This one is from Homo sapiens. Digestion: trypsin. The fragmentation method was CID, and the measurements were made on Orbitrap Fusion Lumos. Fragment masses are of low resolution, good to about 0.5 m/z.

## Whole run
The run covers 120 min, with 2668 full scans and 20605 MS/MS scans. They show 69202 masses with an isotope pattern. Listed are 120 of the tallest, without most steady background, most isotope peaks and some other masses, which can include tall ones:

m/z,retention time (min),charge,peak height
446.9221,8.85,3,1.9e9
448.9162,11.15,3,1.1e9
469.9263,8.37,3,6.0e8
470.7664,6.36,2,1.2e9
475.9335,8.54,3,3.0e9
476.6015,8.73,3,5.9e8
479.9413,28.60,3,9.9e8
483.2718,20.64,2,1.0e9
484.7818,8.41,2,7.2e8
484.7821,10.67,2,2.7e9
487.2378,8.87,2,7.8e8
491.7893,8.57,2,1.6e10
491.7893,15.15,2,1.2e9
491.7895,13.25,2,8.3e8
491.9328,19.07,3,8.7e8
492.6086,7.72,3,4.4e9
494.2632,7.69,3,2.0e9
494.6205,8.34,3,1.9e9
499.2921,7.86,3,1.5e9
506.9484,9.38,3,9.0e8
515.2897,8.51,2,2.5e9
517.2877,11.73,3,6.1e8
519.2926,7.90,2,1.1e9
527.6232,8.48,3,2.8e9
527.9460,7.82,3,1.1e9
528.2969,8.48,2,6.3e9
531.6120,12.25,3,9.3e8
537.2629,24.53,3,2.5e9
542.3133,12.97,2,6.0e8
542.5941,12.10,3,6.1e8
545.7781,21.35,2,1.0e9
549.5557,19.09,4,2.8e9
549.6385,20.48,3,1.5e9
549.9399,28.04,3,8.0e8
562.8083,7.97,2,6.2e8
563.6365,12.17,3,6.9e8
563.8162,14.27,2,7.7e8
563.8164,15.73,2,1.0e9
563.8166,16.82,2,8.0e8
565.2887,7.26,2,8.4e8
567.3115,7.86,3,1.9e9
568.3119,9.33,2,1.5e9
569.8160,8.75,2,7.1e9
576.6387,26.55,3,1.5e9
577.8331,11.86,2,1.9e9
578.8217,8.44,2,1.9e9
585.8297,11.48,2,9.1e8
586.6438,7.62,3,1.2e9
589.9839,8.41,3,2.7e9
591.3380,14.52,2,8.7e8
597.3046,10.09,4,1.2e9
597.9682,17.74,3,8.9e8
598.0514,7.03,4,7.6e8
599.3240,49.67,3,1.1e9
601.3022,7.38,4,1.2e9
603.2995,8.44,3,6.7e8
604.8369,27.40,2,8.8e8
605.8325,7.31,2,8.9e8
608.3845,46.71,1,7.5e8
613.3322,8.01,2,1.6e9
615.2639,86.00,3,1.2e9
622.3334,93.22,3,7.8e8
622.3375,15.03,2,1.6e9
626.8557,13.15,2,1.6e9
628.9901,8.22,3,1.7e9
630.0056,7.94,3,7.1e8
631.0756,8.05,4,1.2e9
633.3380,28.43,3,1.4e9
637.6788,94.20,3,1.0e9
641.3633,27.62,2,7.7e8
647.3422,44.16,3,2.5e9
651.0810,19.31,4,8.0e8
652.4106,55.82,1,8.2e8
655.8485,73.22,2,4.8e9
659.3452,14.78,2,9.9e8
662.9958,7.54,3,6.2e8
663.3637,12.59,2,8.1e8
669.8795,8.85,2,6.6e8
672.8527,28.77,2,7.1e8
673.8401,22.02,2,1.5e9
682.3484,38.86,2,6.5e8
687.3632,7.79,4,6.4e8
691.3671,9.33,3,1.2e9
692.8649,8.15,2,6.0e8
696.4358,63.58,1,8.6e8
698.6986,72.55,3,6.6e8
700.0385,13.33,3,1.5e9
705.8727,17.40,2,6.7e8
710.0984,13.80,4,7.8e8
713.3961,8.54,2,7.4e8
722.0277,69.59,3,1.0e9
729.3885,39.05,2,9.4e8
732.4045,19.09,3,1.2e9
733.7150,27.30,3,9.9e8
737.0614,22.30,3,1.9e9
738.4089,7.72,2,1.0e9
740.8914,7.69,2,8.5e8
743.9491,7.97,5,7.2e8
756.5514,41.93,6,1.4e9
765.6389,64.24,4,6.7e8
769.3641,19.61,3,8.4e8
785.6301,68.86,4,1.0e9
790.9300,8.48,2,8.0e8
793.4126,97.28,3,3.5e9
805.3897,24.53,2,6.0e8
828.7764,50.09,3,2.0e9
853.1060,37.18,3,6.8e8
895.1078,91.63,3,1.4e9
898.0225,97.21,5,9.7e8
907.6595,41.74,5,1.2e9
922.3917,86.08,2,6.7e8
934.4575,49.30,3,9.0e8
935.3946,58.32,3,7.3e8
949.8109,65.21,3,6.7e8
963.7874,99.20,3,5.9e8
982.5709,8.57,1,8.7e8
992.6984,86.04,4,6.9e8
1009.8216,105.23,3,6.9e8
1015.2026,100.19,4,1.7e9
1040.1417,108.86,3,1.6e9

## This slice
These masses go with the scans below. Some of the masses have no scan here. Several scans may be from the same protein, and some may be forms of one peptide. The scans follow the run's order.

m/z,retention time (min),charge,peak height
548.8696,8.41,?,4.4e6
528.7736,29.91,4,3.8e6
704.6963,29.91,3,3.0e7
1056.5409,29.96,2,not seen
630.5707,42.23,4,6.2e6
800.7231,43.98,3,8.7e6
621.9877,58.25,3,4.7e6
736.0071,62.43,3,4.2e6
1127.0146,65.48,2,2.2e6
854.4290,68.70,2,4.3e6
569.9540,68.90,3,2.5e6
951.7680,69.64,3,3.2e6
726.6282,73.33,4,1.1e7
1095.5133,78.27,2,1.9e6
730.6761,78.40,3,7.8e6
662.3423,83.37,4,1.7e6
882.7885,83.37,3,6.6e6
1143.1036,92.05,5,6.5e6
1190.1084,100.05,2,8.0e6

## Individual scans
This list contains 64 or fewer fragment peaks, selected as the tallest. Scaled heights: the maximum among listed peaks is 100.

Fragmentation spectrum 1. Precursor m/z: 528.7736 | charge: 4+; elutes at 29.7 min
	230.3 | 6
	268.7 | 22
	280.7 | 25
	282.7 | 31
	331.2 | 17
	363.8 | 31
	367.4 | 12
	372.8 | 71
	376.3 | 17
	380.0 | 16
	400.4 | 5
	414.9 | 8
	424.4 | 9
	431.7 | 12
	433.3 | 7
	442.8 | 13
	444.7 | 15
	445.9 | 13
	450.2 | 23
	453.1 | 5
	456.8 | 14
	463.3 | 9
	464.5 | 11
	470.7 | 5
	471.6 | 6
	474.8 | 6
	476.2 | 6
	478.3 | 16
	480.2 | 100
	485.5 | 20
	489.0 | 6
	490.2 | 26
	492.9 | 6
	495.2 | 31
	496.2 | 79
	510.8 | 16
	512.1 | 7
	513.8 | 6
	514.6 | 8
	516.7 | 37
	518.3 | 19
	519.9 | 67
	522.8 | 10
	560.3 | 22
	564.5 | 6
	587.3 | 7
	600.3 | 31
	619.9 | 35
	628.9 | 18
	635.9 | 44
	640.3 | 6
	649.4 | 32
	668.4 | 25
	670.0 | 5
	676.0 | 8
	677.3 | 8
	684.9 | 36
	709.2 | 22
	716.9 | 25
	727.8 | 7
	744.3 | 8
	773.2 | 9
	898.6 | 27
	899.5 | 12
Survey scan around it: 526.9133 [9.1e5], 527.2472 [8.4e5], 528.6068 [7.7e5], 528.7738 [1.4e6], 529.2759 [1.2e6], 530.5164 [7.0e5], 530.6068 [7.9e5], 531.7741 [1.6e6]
Likeliest peptide: [+229.1629]-APS[+79.9663]PPPPGSEAAPSPSK[+229.1629] (good)
Peaks accounted for:
  280.7 y3^2
  372.8 y5^2
  376.3 y1
  456.8 b8-H3PO4^2
  463.3 y2
  560.3 y3
  600.3 b11-H3PO4^2
  628.9 y11^2
  635.9 b12-H3PO4^2
  640.3 b11-H2O^2
  649.4 b11^2
  676.0 b12-H2O^2
  677.3 y12^2
  684.9 b12^2
  727.8 b14-H3PO4^2
  744.3 y5

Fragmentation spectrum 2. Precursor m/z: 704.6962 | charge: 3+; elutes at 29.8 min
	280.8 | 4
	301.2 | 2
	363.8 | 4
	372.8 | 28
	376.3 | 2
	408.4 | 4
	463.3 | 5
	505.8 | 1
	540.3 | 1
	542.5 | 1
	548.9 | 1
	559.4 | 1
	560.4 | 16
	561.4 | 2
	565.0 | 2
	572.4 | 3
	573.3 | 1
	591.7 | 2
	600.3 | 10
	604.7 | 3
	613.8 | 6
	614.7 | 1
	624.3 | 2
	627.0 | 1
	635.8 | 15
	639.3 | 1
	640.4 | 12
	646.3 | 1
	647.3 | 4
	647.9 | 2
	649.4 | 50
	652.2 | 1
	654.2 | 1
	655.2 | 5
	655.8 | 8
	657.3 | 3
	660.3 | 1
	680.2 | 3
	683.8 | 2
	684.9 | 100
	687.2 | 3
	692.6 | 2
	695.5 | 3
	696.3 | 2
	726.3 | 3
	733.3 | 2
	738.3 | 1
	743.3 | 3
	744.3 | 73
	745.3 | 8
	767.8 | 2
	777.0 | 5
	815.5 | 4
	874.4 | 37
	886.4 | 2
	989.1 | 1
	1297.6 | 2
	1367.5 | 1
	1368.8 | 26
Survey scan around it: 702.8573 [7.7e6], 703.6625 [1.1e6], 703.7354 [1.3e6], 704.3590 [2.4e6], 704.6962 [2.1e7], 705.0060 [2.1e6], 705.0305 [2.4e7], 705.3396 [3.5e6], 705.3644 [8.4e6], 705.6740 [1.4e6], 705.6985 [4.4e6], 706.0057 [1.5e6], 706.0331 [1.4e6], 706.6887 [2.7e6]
Same neutral mass as scan 1, in a different charge state and at about the same time. Shared peaks include that scan's b11^2, b12^2, y1, y2, y3, y3^2, y5 and y5^2.
Likeliest peptide: [+229.1629]-APS[+79.9663]PPPPGSEAAPSPSK[+229.1629] (tentative) / [+229.1629]-APSPPPPGS[+79.9663]EAAPSPSK[+229.1629] (tentative)
Fragments explained for the leading candidate:
  280.8 y3^2
  301.2 b1
  372.8 y5^2
  376.3 y1
  408.4 y6^2
  463.3 y2
  560.4 y3
  561.4 y3 iso1
  565.0 b10-H3PO4^2
  600.3 b11-H3PO4^2
  613.8 b10^2
  635.8 b12-H3PO4^2
  640.4 b11-H2O^2
  647.3 y4
  649.4 b11^2
  684.9 b12^2
  733.3 b13^2
  744.3 y5
  745.3 y5 iso1
  815.5 y6
  886.4 y7
  1297.6 b11
  1368.8 b12

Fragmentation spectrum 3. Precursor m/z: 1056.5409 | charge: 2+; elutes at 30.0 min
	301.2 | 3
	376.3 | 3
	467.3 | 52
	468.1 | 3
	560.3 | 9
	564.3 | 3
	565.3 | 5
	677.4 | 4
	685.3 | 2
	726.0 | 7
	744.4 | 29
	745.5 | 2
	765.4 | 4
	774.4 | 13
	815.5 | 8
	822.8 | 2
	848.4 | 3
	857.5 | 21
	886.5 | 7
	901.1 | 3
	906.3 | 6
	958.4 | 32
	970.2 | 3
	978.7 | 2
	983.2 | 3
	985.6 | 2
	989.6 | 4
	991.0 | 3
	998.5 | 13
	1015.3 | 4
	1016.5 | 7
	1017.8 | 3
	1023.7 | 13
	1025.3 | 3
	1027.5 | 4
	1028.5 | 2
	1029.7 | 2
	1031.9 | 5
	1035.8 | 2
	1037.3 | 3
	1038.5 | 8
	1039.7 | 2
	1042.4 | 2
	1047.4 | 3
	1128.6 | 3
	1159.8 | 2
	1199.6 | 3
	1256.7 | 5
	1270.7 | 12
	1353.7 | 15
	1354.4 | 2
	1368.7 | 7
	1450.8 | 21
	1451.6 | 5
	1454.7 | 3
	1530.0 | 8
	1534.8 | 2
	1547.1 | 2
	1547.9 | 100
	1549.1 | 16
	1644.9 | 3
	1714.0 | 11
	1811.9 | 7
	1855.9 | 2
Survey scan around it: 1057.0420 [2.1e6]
The same neutral mass as scan 1, in a different charge state and at about the same time. The peaks in common include that scan's y1, y3, y5 and y12^2.
Likeliest peptide: [+229.1629]-APS[+79.9663]PPPPGSEAAPSPSK[+229.1629] (firm)
Peaks accounted for:
  301.2 b1
  376.3 y1
  467.3 b3-H3PO4
  468.1 b3-H3PO4 iso1
  560.3 y3
  564.3 b4-H3PO4
  565.3 b3
  677.4 y12^2
  726.0 y13^2
  744.4 y5
  745.5 y5 iso1
  765.4 y14-H2O^2
  774.4 y14^2
  815.5 y6
  857.5 y16-H3PO4^2
  886.5 y7
  906.3 y16^2
  998.5 y8-NH3
  1047.4 precursor-H2O^2
  1128.6 b10-H3PO4
  1199.6 b11-H3PO4
  1256.7 y11
  1270.7 b12-H3PO4
  1353.7 y12
  1368.7 b12
  1450.8 y13
  1451.6 y13 iso1
  1454.7 b14-H3PO4
  1534.8 b14-H2O
  1547.9 y14
  1549.1 y14 iso1
  1714.0 y16-H3PO4
  1811.9 y16

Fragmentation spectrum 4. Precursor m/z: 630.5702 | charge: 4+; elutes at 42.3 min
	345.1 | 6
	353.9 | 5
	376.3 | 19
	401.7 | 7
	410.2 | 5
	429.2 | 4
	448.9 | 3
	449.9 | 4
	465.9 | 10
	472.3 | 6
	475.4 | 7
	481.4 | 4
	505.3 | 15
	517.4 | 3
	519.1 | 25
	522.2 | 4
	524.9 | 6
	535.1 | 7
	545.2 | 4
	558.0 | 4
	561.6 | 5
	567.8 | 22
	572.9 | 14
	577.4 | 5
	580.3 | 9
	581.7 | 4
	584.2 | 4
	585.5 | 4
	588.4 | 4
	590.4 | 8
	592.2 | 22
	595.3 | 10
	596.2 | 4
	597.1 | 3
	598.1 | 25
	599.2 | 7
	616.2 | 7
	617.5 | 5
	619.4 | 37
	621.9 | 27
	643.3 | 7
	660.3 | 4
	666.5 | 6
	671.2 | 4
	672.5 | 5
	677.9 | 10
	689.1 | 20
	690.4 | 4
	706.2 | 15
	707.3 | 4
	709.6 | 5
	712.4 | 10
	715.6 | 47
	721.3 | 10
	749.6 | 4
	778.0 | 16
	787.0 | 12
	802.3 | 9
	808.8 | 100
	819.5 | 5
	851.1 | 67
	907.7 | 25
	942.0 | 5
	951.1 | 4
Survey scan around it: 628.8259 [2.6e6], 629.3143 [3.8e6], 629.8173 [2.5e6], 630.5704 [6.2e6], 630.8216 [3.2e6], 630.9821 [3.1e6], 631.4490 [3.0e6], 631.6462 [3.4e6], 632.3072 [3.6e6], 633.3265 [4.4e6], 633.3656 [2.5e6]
Likeliest peptide: [+229.1629]-DGDK[+229.1629]S[+79.9663]PM[+15.9949]SSLQISNEK[+229.1629] (good) / [+229.1629]-DGDK[+229.1629]SPM[+15.9949]S[+79.9663]SLQISNEK[+229.1629] (speculative) / [+229.1629]-DGDK[+229.1629]SPM[+15.9949]SS[+79.9663]LQISNEK[+229.1629] (speculative)
Fragments explained for the leading candidate:
  345.1 b1
  376.3 y1
  472.3 b5-H3PO4^2
  505.3 y2
  517.4 b3
  619.4 y3
  677.9 b8-H2O^2
  706.2 y4
  707.3 y4 iso1
  721.3 b9-H2O^2
  778.0 b10-H2O^2
  787.0 b10^2
  802.3 b11-H3PO4^2 or y5-NH3
  819.5 y5
  851.1 b11^2
  907.7 b12^2

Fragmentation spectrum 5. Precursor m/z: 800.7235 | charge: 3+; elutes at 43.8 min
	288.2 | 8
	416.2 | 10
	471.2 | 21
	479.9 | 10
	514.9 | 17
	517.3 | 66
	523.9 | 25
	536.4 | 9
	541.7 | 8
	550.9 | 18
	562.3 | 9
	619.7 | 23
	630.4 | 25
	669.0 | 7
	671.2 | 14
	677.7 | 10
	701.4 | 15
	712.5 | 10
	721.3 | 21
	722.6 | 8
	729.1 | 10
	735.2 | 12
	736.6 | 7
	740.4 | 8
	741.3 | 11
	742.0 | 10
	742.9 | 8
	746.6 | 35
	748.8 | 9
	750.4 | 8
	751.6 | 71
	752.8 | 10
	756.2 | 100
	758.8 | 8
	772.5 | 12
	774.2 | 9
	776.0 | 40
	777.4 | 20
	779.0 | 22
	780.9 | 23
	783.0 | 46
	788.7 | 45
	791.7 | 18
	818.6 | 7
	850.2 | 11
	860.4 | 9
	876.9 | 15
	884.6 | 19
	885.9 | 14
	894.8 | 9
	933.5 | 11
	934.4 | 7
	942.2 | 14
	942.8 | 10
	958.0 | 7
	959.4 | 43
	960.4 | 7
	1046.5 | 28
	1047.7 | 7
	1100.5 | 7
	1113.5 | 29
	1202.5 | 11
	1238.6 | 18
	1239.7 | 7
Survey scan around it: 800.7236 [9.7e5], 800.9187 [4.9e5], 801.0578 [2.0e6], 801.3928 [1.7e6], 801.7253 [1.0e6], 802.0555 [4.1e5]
Likeliest peptide: [+229.1629]-TGSSPNSVSSS[+79.9663]PTNSAITQLR (fair) / [+229.1629]-TGSSPNSVSS[+79.9663]SPTNSAITQLR (speculative)
Fragments explained for the leading candidate:
  288.2 y2
  416.2 y3
  517.3 y4
  541.7 y10-H2O^2
  550.9 y10^2
  562.3 b4
  630.4 y5
  669.0 y12-H2O^2
  677.7 y12^2
  701.4 y6
  721.3 y13^2
  850.2 b15^2
  860.4 b7
  876.9 b16-H2O^2
  885.9 b16^2
  933.5 b17-H2O^2
  958.0 y19-H3PO4^2
  959.4 b8
  960.4 b8 iso1
  1046.5 b9
  1100.5 y10
  1113.5 b20^2
  1202.5 b11-H3PO4

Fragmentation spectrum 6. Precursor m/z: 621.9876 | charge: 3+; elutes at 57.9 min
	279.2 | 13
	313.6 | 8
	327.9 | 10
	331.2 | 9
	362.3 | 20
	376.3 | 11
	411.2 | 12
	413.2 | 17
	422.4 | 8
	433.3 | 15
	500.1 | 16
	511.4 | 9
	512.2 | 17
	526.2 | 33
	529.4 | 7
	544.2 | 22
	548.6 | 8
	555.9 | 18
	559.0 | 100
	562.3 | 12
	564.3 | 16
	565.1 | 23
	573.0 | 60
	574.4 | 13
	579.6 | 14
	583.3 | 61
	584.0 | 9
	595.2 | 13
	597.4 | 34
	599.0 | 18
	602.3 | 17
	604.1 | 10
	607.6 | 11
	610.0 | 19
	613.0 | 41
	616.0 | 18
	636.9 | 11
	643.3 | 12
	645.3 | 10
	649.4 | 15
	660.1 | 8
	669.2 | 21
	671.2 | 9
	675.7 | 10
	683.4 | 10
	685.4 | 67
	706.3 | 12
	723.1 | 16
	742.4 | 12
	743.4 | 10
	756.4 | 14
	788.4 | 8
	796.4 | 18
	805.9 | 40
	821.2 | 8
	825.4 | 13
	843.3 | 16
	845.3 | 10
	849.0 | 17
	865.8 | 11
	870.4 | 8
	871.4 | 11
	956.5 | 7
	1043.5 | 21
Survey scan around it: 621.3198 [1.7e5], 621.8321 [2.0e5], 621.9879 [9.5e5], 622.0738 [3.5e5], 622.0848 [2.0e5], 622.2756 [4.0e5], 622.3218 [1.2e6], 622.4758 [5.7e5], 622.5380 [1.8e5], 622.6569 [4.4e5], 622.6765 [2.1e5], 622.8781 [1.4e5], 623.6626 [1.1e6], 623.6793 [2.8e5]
Likeliest peptide: [+229.1629]-GEIGGLSLSPS[+79.9663]PERR (firm)
Peaks accounted for:
  313.6 y5-H3PO4^2
  331.2 y2
  422.4 b7^2
  529.4 b3
  643.3 b5
  706.3 y5-H2O
  756.4 b6
  821.2 y6
  956.5 b8
  1043.5 b9

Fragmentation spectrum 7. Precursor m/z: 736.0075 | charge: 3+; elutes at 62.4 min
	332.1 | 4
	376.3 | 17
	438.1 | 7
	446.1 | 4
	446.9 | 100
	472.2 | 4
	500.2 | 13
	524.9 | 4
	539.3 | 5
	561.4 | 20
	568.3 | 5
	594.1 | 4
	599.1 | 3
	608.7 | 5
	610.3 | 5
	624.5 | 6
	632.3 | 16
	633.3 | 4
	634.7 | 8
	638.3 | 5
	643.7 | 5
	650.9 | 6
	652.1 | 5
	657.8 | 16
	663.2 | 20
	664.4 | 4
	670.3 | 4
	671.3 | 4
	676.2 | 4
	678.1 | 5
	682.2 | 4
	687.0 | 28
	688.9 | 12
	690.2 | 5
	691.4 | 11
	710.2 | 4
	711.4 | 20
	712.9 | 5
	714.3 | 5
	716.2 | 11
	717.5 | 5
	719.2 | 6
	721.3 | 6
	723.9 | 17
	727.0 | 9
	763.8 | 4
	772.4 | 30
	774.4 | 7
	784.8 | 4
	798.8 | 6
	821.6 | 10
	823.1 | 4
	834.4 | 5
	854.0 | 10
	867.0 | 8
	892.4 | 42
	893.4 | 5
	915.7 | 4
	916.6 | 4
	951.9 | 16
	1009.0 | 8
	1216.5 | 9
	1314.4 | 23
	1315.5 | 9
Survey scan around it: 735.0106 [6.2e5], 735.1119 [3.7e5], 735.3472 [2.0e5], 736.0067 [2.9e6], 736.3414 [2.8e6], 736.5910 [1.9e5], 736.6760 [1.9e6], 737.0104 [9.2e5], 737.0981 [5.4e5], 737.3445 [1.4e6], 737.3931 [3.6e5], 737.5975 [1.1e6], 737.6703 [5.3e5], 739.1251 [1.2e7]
Likeliest peptide: [+42.0106]-M[+15.9949]NPVYS[+79.9663]PGSSGVPYANAK[+229.1629] (firm)
Peaks accounted for:
  376.3 y1
  446.9 y6^2
  500.2 b4
  524.9 y8^2
  561.4 y3
  568.3 y9^2
  632.3 y4
  633.3 y4 iso1
  657.8 b12^2 or b13-H3PO4^2
  663.2 b5
  664.4 b5 iso1
  688.9 y12^2
  772.4 y13^2
  774.4 b15-H3PO4^2
  854.0 y14^2
  867.0 b17-H3PO4^2
  892.4 y6
  893.4 y6 iso1
  951.9 y16^2
  1009.0 y17^2
  1216.5 b12-H3PO4
  1314.4 b12
  1315.5 b12 iso1

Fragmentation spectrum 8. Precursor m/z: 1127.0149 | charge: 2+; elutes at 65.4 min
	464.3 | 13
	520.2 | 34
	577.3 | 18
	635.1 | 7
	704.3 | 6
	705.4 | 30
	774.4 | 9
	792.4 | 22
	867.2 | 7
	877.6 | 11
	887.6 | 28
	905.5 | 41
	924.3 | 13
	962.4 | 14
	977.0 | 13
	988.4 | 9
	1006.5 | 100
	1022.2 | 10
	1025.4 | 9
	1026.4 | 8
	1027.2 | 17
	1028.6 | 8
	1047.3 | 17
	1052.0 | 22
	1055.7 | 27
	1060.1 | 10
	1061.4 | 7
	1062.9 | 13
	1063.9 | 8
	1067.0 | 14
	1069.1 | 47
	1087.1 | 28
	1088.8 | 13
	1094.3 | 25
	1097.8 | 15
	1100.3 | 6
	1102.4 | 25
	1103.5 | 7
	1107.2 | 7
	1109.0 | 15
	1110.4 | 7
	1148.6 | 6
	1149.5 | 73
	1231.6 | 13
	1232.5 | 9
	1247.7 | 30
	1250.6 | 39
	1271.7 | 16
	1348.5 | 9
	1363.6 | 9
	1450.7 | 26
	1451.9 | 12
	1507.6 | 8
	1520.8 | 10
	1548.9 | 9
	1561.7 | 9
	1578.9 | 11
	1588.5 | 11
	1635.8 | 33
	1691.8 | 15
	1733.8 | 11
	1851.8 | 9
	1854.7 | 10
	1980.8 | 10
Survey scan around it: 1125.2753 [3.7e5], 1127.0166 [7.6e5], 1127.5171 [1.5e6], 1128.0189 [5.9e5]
Likeliest peptide: [+229.1629]-AYLQSITPQGYS[+79.9663]DSEER (firm)
Peaks accounted for:
  464.3 b2
  520.2 y4
  577.3 b3
  635.1 y5
  704.3 y6-H3PO4
  705.4 b4
  774.4 b5-H2O
  792.4 b5
  867.2 y7-H3PO4
  877.6 a6
  887.6 b6-H2O
  905.5 b6
  924.3 y8-H3PO4
  977.0 y16^2
  988.4 b7-H2O
  1006.5 b7
  1022.2 y8
  1149.5 y10-H3PO4
  1231.6 b9
  1232.5 b9 iso1
  1250.6 y11-H3PO4
  1271.7 b10-NH3
  1348.5 y11
  1363.6 y12-H3PO4
  1450.7 y13-H3PO4
  1451.9 y13-H3PO4 iso1
  1520.8 b12-H3PO4
  1635.8 b13-H3PO4
  1691.8 y15-H3PO4
  1733.8 b13
  1851.8 b15-H3PO4
  1854.7 y16-H3PO4
  1980.8 b16-H3PO4

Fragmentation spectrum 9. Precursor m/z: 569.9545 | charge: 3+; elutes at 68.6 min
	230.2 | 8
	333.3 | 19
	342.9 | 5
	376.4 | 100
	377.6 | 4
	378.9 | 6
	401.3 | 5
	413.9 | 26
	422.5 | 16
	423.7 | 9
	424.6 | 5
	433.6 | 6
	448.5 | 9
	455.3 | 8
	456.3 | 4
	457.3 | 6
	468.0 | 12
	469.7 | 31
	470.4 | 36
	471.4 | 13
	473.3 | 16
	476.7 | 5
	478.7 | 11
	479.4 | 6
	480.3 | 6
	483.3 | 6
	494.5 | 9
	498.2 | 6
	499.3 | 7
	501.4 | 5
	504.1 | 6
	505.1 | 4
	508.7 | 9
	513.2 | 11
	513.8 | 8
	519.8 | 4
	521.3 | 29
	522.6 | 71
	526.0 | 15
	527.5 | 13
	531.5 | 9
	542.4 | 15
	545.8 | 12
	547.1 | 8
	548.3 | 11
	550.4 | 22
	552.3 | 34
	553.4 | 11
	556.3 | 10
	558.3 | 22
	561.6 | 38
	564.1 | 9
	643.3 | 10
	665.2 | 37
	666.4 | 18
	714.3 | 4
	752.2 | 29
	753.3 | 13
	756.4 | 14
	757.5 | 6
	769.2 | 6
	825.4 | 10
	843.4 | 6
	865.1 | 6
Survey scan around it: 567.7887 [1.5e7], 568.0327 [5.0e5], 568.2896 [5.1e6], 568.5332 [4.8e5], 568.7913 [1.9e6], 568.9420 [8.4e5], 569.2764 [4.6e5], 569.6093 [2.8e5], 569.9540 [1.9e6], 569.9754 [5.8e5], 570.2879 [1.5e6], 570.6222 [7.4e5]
Compared with scan 6, the neutral mass is about 156.10 Da lighter. The peaks in common include scan 6's b5, b6 and b7^2. Shifted by that mass: scan 6's y6 to 665.2 (y5 here).
Likeliest peptide: [+229.1629]-GEIGGLSLSPS[+79.9663]PER (firm)
Peaks accounted for:
  333.3 y5^2
  401.3 y3
  422.5 b7^2
  469.7 b8-H2O^2
  476.7 y8^2
  478.7 b8^2
  501.4 a3
  522.6 b9^2
  558.3 a4
  561.6 y10^2
  564.1 precursor-H2O^3
  643.3 b5
  665.2 y5
  666.4 y5 iso1
  752.2 y6
  753.3 y6 iso1
  756.4 b6
  757.5 b6 iso1
  843.4 b7

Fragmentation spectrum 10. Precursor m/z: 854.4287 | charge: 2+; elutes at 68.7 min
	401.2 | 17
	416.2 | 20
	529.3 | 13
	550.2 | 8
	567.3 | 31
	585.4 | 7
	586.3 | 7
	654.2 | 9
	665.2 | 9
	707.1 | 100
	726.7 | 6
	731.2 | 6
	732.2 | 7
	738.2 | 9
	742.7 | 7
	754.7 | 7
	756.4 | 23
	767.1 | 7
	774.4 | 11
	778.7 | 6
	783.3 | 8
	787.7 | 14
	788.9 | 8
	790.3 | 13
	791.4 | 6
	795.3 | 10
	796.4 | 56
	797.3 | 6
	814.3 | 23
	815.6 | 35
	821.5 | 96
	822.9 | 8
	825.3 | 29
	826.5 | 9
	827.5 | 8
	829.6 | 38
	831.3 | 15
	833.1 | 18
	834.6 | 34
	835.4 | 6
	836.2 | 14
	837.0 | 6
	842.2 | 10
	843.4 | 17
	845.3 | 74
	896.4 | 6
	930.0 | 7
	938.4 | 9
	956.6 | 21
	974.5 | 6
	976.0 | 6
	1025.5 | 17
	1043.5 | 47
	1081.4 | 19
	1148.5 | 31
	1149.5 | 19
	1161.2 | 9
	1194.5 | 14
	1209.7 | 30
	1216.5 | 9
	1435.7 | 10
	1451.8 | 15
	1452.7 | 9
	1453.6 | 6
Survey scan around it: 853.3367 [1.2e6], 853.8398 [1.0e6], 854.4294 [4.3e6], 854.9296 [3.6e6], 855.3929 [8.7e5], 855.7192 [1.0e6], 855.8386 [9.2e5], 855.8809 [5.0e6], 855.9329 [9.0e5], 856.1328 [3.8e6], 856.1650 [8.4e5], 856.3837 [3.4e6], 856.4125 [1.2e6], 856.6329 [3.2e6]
Same neutral mass as scan 9, in a different charge state and at about the same time. Shared peaks include scan 9's b6, b7, y3 and y5.
Likeliest peptide: [+229.1629]-GEIGGLSLSPS[+79.9663]PER (good)
Peaks accounted for:
  401.2 y3
  416.2 b2
  529.3 b3
  550.2 y4-H2O
  567.3 y5-H3PO4
  586.3 b4
  665.2 y5
  756.4 b6
  843.4 b7
  845.3 precursor-H2O^2
  956.6 b8
  1025.5 b9-H2O
  1043.5 b9
  1194.5 y12-H3PO4
  1209.7 b11-H3PO4
  1435.7 b13-H3PO4

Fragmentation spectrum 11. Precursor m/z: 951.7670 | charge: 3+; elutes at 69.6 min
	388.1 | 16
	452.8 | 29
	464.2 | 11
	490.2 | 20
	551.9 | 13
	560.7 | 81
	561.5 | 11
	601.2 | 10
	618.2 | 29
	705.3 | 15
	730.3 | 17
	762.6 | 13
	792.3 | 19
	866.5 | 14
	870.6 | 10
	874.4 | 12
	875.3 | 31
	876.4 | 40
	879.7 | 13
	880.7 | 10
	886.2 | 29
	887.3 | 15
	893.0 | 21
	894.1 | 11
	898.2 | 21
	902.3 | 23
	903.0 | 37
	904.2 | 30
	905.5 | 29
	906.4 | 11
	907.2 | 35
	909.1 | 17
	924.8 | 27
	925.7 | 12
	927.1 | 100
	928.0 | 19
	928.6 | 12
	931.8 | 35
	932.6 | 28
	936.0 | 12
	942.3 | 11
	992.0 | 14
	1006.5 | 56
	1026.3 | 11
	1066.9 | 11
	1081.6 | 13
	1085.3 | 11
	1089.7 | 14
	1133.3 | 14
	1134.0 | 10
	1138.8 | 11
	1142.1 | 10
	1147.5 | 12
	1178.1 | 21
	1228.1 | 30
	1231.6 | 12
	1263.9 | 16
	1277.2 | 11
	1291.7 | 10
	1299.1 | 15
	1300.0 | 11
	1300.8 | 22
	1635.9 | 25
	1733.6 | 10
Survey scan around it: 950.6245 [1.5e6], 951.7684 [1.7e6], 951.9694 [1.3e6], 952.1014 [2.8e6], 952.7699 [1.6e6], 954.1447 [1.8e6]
Compared with scan 8, this peptide measures about 600.26 Da heavier. Recurring here: that scan's b2, b4, b5, b6, b7, b9 and b13. Moved by the same mass, divided by the ion's charge: that scan's y16^2 to 1277.2 (y21^2 here).
Likeliest peptide: [+229.1629]-AYLQSITPQGYS[+79.9663]DSEERESMPR (good)
Peaks accounted for:
  388.1 y6^2
  452.8 y7^2
  464.2 b2
  490.2 y4
  560.7 y9^2
  601.2 y5-H2O
  705.3 b4
  792.3 b5
  875.3 y15-H3PO4^2
  904.2 y7
  905.5 b6
  906.4 b6 iso1
  924.8 y15^2
  1006.5 b7
  1134.0 b18-H3PO4^2
  1138.8 y19^2
  1228.1 y21-H3PO4^2
  1231.6 b9
  1277.2 y21^2
  1291.7 b20^2
  1733.6 b13

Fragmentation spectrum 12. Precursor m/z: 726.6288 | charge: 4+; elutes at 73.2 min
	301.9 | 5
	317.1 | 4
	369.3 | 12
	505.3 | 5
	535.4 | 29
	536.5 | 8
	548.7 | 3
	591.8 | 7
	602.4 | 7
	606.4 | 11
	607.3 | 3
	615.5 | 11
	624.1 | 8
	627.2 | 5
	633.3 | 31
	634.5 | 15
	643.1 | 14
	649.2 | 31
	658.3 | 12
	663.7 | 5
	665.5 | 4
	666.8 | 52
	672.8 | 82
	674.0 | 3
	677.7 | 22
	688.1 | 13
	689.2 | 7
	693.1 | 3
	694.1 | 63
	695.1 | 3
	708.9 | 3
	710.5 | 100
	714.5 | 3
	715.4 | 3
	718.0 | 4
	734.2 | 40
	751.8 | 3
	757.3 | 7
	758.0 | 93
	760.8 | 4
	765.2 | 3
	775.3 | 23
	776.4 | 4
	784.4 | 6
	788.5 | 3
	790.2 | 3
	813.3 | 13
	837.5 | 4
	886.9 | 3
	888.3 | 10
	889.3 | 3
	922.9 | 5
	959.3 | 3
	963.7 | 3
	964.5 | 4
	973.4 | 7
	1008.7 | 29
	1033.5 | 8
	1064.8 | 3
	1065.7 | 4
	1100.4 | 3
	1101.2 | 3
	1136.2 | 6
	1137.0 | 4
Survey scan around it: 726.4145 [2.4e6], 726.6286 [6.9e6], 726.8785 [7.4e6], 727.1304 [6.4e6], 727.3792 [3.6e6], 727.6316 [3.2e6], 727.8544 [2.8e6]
Likeliest peptide: [+229.1629]-TRDPTPRPPGLPEEATALAAPS[+79.9663]PPR (firm)
Peaks accounted for:
  317.1 y5^2
  369.3 y3
  535.4 y5-H3PO4
  536.5 y5-H3PO4 iso1
  602.4 b3
  606.4 y6-H3PO4
  607.3 y6-H3PO4 iso1
  615.5 b15^3 or b9-H2O^2
  633.3 y5
  649.2 b16^3
  672.8 b17^3
  710.5 b18^3
  734.2 b19^3
  757.3 y7-H2O
  758.0 b12^2
  775.3 y7
  776.4 y7 iso1
  813.3 b22-H3PO4^3 or b13-H2O^2
  888.3 y8
  889.3 y8 iso1
  1008.7 b17^2
  1033.5 y11-H3PO4
  1136.2 b20^2

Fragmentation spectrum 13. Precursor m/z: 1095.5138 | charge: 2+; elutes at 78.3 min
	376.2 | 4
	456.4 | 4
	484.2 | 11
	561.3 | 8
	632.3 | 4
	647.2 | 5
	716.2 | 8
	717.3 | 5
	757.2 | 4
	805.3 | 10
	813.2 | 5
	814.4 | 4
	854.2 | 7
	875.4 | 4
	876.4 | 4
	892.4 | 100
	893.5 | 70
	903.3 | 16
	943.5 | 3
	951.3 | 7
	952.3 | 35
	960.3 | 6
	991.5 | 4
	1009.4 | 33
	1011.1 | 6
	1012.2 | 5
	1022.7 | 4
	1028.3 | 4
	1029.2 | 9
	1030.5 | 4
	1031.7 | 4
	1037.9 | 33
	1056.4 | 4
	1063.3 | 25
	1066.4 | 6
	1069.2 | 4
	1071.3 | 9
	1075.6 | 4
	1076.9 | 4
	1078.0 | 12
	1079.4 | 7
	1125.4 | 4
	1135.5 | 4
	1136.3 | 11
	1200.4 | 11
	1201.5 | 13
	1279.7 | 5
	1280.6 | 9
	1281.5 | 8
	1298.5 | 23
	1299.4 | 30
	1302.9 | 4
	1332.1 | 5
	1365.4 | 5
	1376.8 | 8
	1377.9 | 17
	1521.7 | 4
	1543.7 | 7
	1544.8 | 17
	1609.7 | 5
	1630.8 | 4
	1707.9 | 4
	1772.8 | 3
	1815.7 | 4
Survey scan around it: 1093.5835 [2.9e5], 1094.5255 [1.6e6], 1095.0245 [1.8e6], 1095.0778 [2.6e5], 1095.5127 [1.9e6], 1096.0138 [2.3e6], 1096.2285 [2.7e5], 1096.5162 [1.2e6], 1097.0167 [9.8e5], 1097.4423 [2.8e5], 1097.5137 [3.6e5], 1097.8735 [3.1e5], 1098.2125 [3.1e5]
Compared with scan 7, this peptide measures about 15.99 Da lighter. The peaks in common include scan 7's y1, y3, y4, y6, y16^2 and y17^2. Moved by the same mass: scan 7's b4 to 484.2, b5 to 647.2, b12 to 1298.5.
Likeliest peptide: [+42.0106]-MNPVYS[+79.9663]PGSSGVPYANAK[+229.1629] (good)
Peaks accounted for:
  376.2 y1
  484.2 b4
  561.3 y3
  632.3 y4
  647.2 b5
  716.2 b6-H3PO4
  805.3 y14-H3PO4^2
  813.2 b7-H3PO4
  875.4 y6-NH3
  892.4 y6
  893.5 y6 iso1
  903.3 y15^2 or y16-H3PO4^2
  951.3 b8-NH3
  952.3 y16^2
  991.5 y7
  1009.4 y17^2
  1030.5 y8-H2O
  1125.4 b10-NH3
  1135.5 y9
  1200.4 b12-H3PO4
  1279.7 y11
  1280.6 b12-H2O
  1298.5 b12
  1376.8 y12
  1543.7 y13
  1707.9 y15-H3PO4

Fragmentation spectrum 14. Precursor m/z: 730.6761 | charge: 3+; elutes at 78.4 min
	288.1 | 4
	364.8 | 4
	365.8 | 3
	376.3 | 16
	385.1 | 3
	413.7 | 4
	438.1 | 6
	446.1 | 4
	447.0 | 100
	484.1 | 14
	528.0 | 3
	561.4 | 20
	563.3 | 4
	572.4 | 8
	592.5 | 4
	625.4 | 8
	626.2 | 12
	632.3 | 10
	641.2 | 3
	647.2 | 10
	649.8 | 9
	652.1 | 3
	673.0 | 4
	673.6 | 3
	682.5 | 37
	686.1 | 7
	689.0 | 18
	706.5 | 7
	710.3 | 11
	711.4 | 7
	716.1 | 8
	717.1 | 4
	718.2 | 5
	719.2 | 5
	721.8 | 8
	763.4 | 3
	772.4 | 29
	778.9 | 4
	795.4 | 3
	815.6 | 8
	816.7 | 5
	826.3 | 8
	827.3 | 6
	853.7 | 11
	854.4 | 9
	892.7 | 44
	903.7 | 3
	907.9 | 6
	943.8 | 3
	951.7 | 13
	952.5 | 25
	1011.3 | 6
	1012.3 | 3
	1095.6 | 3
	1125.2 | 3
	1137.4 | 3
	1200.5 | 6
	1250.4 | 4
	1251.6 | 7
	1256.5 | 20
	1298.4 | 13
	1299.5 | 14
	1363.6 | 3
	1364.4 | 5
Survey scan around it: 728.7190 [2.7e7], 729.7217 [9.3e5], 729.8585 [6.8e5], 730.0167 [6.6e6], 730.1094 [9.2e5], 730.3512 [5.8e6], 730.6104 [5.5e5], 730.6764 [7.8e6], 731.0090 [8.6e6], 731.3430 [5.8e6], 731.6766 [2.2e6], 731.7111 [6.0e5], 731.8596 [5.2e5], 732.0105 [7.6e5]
Same neutral mass as scan 13, in a different charge state and at about the same time. Shared peaks include scan 13's b4, b5, b12, y1, y3, y4, y6 and y16^2.
Likeliest peptide: [+42.0106]-MNPVYS[+79.9663]PGSSGVPYANAK[+229.1629] (good)
Peaks accounted for:
  288.1 b2
  376.3 y1
  385.1 b3
  447.0 y2 or y6^2
  484.1 b4
  561.4 y3
  632.3 y4
  647.2 b5
  649.8 b12^2 or b13-H3PO4^2
  689.0 y12^2
  716.1 b6-H3PO4
  717.1 b6-H3PO4 iso1
  772.4 y13^2
  795.4 y5
  815.6 b15^2
  853.7 y14^2
  892.7 y6
  907.9 b17^2
  952.5 y16^2
  1200.5 b12-H3PO4
  1298.4 b12
  1299.5 b12 iso1

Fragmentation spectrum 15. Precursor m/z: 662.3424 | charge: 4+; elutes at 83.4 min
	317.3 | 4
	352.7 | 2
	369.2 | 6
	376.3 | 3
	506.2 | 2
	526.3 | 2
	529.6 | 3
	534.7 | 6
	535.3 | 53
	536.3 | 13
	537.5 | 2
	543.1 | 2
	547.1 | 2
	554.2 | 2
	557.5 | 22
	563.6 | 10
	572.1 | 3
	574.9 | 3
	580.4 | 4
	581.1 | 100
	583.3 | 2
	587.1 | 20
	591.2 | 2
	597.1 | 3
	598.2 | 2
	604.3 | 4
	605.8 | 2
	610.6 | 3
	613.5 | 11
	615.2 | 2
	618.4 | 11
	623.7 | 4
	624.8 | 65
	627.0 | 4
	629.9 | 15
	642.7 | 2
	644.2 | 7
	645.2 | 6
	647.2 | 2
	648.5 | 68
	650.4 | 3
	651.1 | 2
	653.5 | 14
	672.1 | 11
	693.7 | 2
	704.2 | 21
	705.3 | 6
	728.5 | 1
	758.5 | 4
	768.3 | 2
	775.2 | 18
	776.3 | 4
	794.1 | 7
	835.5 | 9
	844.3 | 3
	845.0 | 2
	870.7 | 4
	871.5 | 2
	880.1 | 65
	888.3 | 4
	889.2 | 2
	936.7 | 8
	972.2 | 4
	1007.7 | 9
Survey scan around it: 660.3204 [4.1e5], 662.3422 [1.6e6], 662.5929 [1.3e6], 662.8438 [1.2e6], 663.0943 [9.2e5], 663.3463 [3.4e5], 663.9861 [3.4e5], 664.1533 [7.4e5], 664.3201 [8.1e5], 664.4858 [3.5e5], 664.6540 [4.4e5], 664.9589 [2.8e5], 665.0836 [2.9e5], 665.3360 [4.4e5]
Compared with scan 12, the neutral mass is about 257.15 Da lighter. Shared peaks include that scan's y3, y7 and y8. Shifted by that mass, divided by the ion's charge: scan 12's b17^2 to 880.1 (b15^2 here), b20^2 to 1007.7 (b18^2 here).
Likeliest peptide: [+229.1629]-DPTPRPPGLPEEATALAAPS[+79.9663]PPR (firm)
Peaks accounted for:
  369.2 y3
  535.3 y5-H3PO4
  557.5 y11-H2O^2
  581.1 b9^2
  704.2 y6
  705.3 y6 iso1
  775.2 y7
  776.3 y7 iso1
  794.1 b13^2
  835.5 b14-H2O^2
  880.1 b15^2
  888.3 y8
  889.2 y8 iso1
  936.7 b16^2
  972.2 b17^2
  1007.7 b18^2

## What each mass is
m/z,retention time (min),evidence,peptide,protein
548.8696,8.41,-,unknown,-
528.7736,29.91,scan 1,[+229.1629]-APS[+79.9663]PPPPGSEAAPSPSK[+229.1629],SCARF2
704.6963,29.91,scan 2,[+229.1629]-APS[+79.9663]PPPPGSEAAPSPSK[+229.1629] (site uncertain),SCARF2
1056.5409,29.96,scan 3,[+229.1629]-APS[+79.9663]PPPPGSEAAPSPSK[+229.1629],SCARF2
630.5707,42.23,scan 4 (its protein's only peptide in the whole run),[+229.1629]-DGDK[+229.1629]S[+79.9663]PM[+15.9949]SSLQISNEK[+229.1629] (site uncertain),DAXX (rests on one peptide)
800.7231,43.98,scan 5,[+229.1629]-TGSSPNSVSSS[+79.9663]PTNSAITQLR (site uncertain),ZEB2
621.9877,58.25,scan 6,[+229.1629]-GEIGGLSLSPS[+79.9663]PERR,SCARF2
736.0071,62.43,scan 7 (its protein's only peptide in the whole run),[+42.0106]-M[+15.9949]NPVYS[+79.9663]PGSSGVPYANAK[+229.1629],FAM168B (rests on one peptide)
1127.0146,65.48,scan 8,[+229.1629]-AYLQSITPQGYS[+79.9663]DSEER,ZEB2
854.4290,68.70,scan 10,[+229.1629]-GEIGGLSLSPS[+79.9663]PER,SCARF2
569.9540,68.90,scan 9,[+229.1629]-GEIGGLSLSPS[+79.9663]PER,SCARF2
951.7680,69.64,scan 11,[+229.1629]-AYLQSITPQGYS[+79.9663]DSEERESMPR,ZEB2
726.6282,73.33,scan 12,[+229.1629]-TRDPTPRPPGLPEEATALAAPS[+79.9663]PPR,SCARF2
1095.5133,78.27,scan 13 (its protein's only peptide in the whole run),[+42.0106]-MNPVYS[+79.9663]PGSSGVPYANAK[+229.1629],FAM168B (rests on one peptide)
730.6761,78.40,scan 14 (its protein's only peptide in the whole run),[+42.0106]-MNPVYS[+79.9663]PGSSGVPYANAK[+229.1629],FAM168B (rests on one peptide)
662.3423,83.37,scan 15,[+229.1629]-DPTPRPPGLPEEATALAAPS[+79.9663]PPR,SCARF2
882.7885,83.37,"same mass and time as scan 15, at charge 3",[+229.1629]-DPTPRPPGLPEEATALAAPS[+79.9663]PPR,SCARF2
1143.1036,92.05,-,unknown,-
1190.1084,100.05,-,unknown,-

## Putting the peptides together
- Scans 1, 2, 3, 6, 9, 10, 12 and 15: 5 peptides of Scavenger receptor class F member 2 (SCARF2, Q96GP6). These scans cover residues 643-657, 685-701 and 721-745 of its 871 residues.
- Scans 5, 8 and 11: 3 peptides of Zinc finger E-box-binding homeobox 2 (ZEB2, O60315). These scans cover residues 350-370 and 1111-1132 of its 1214 residues.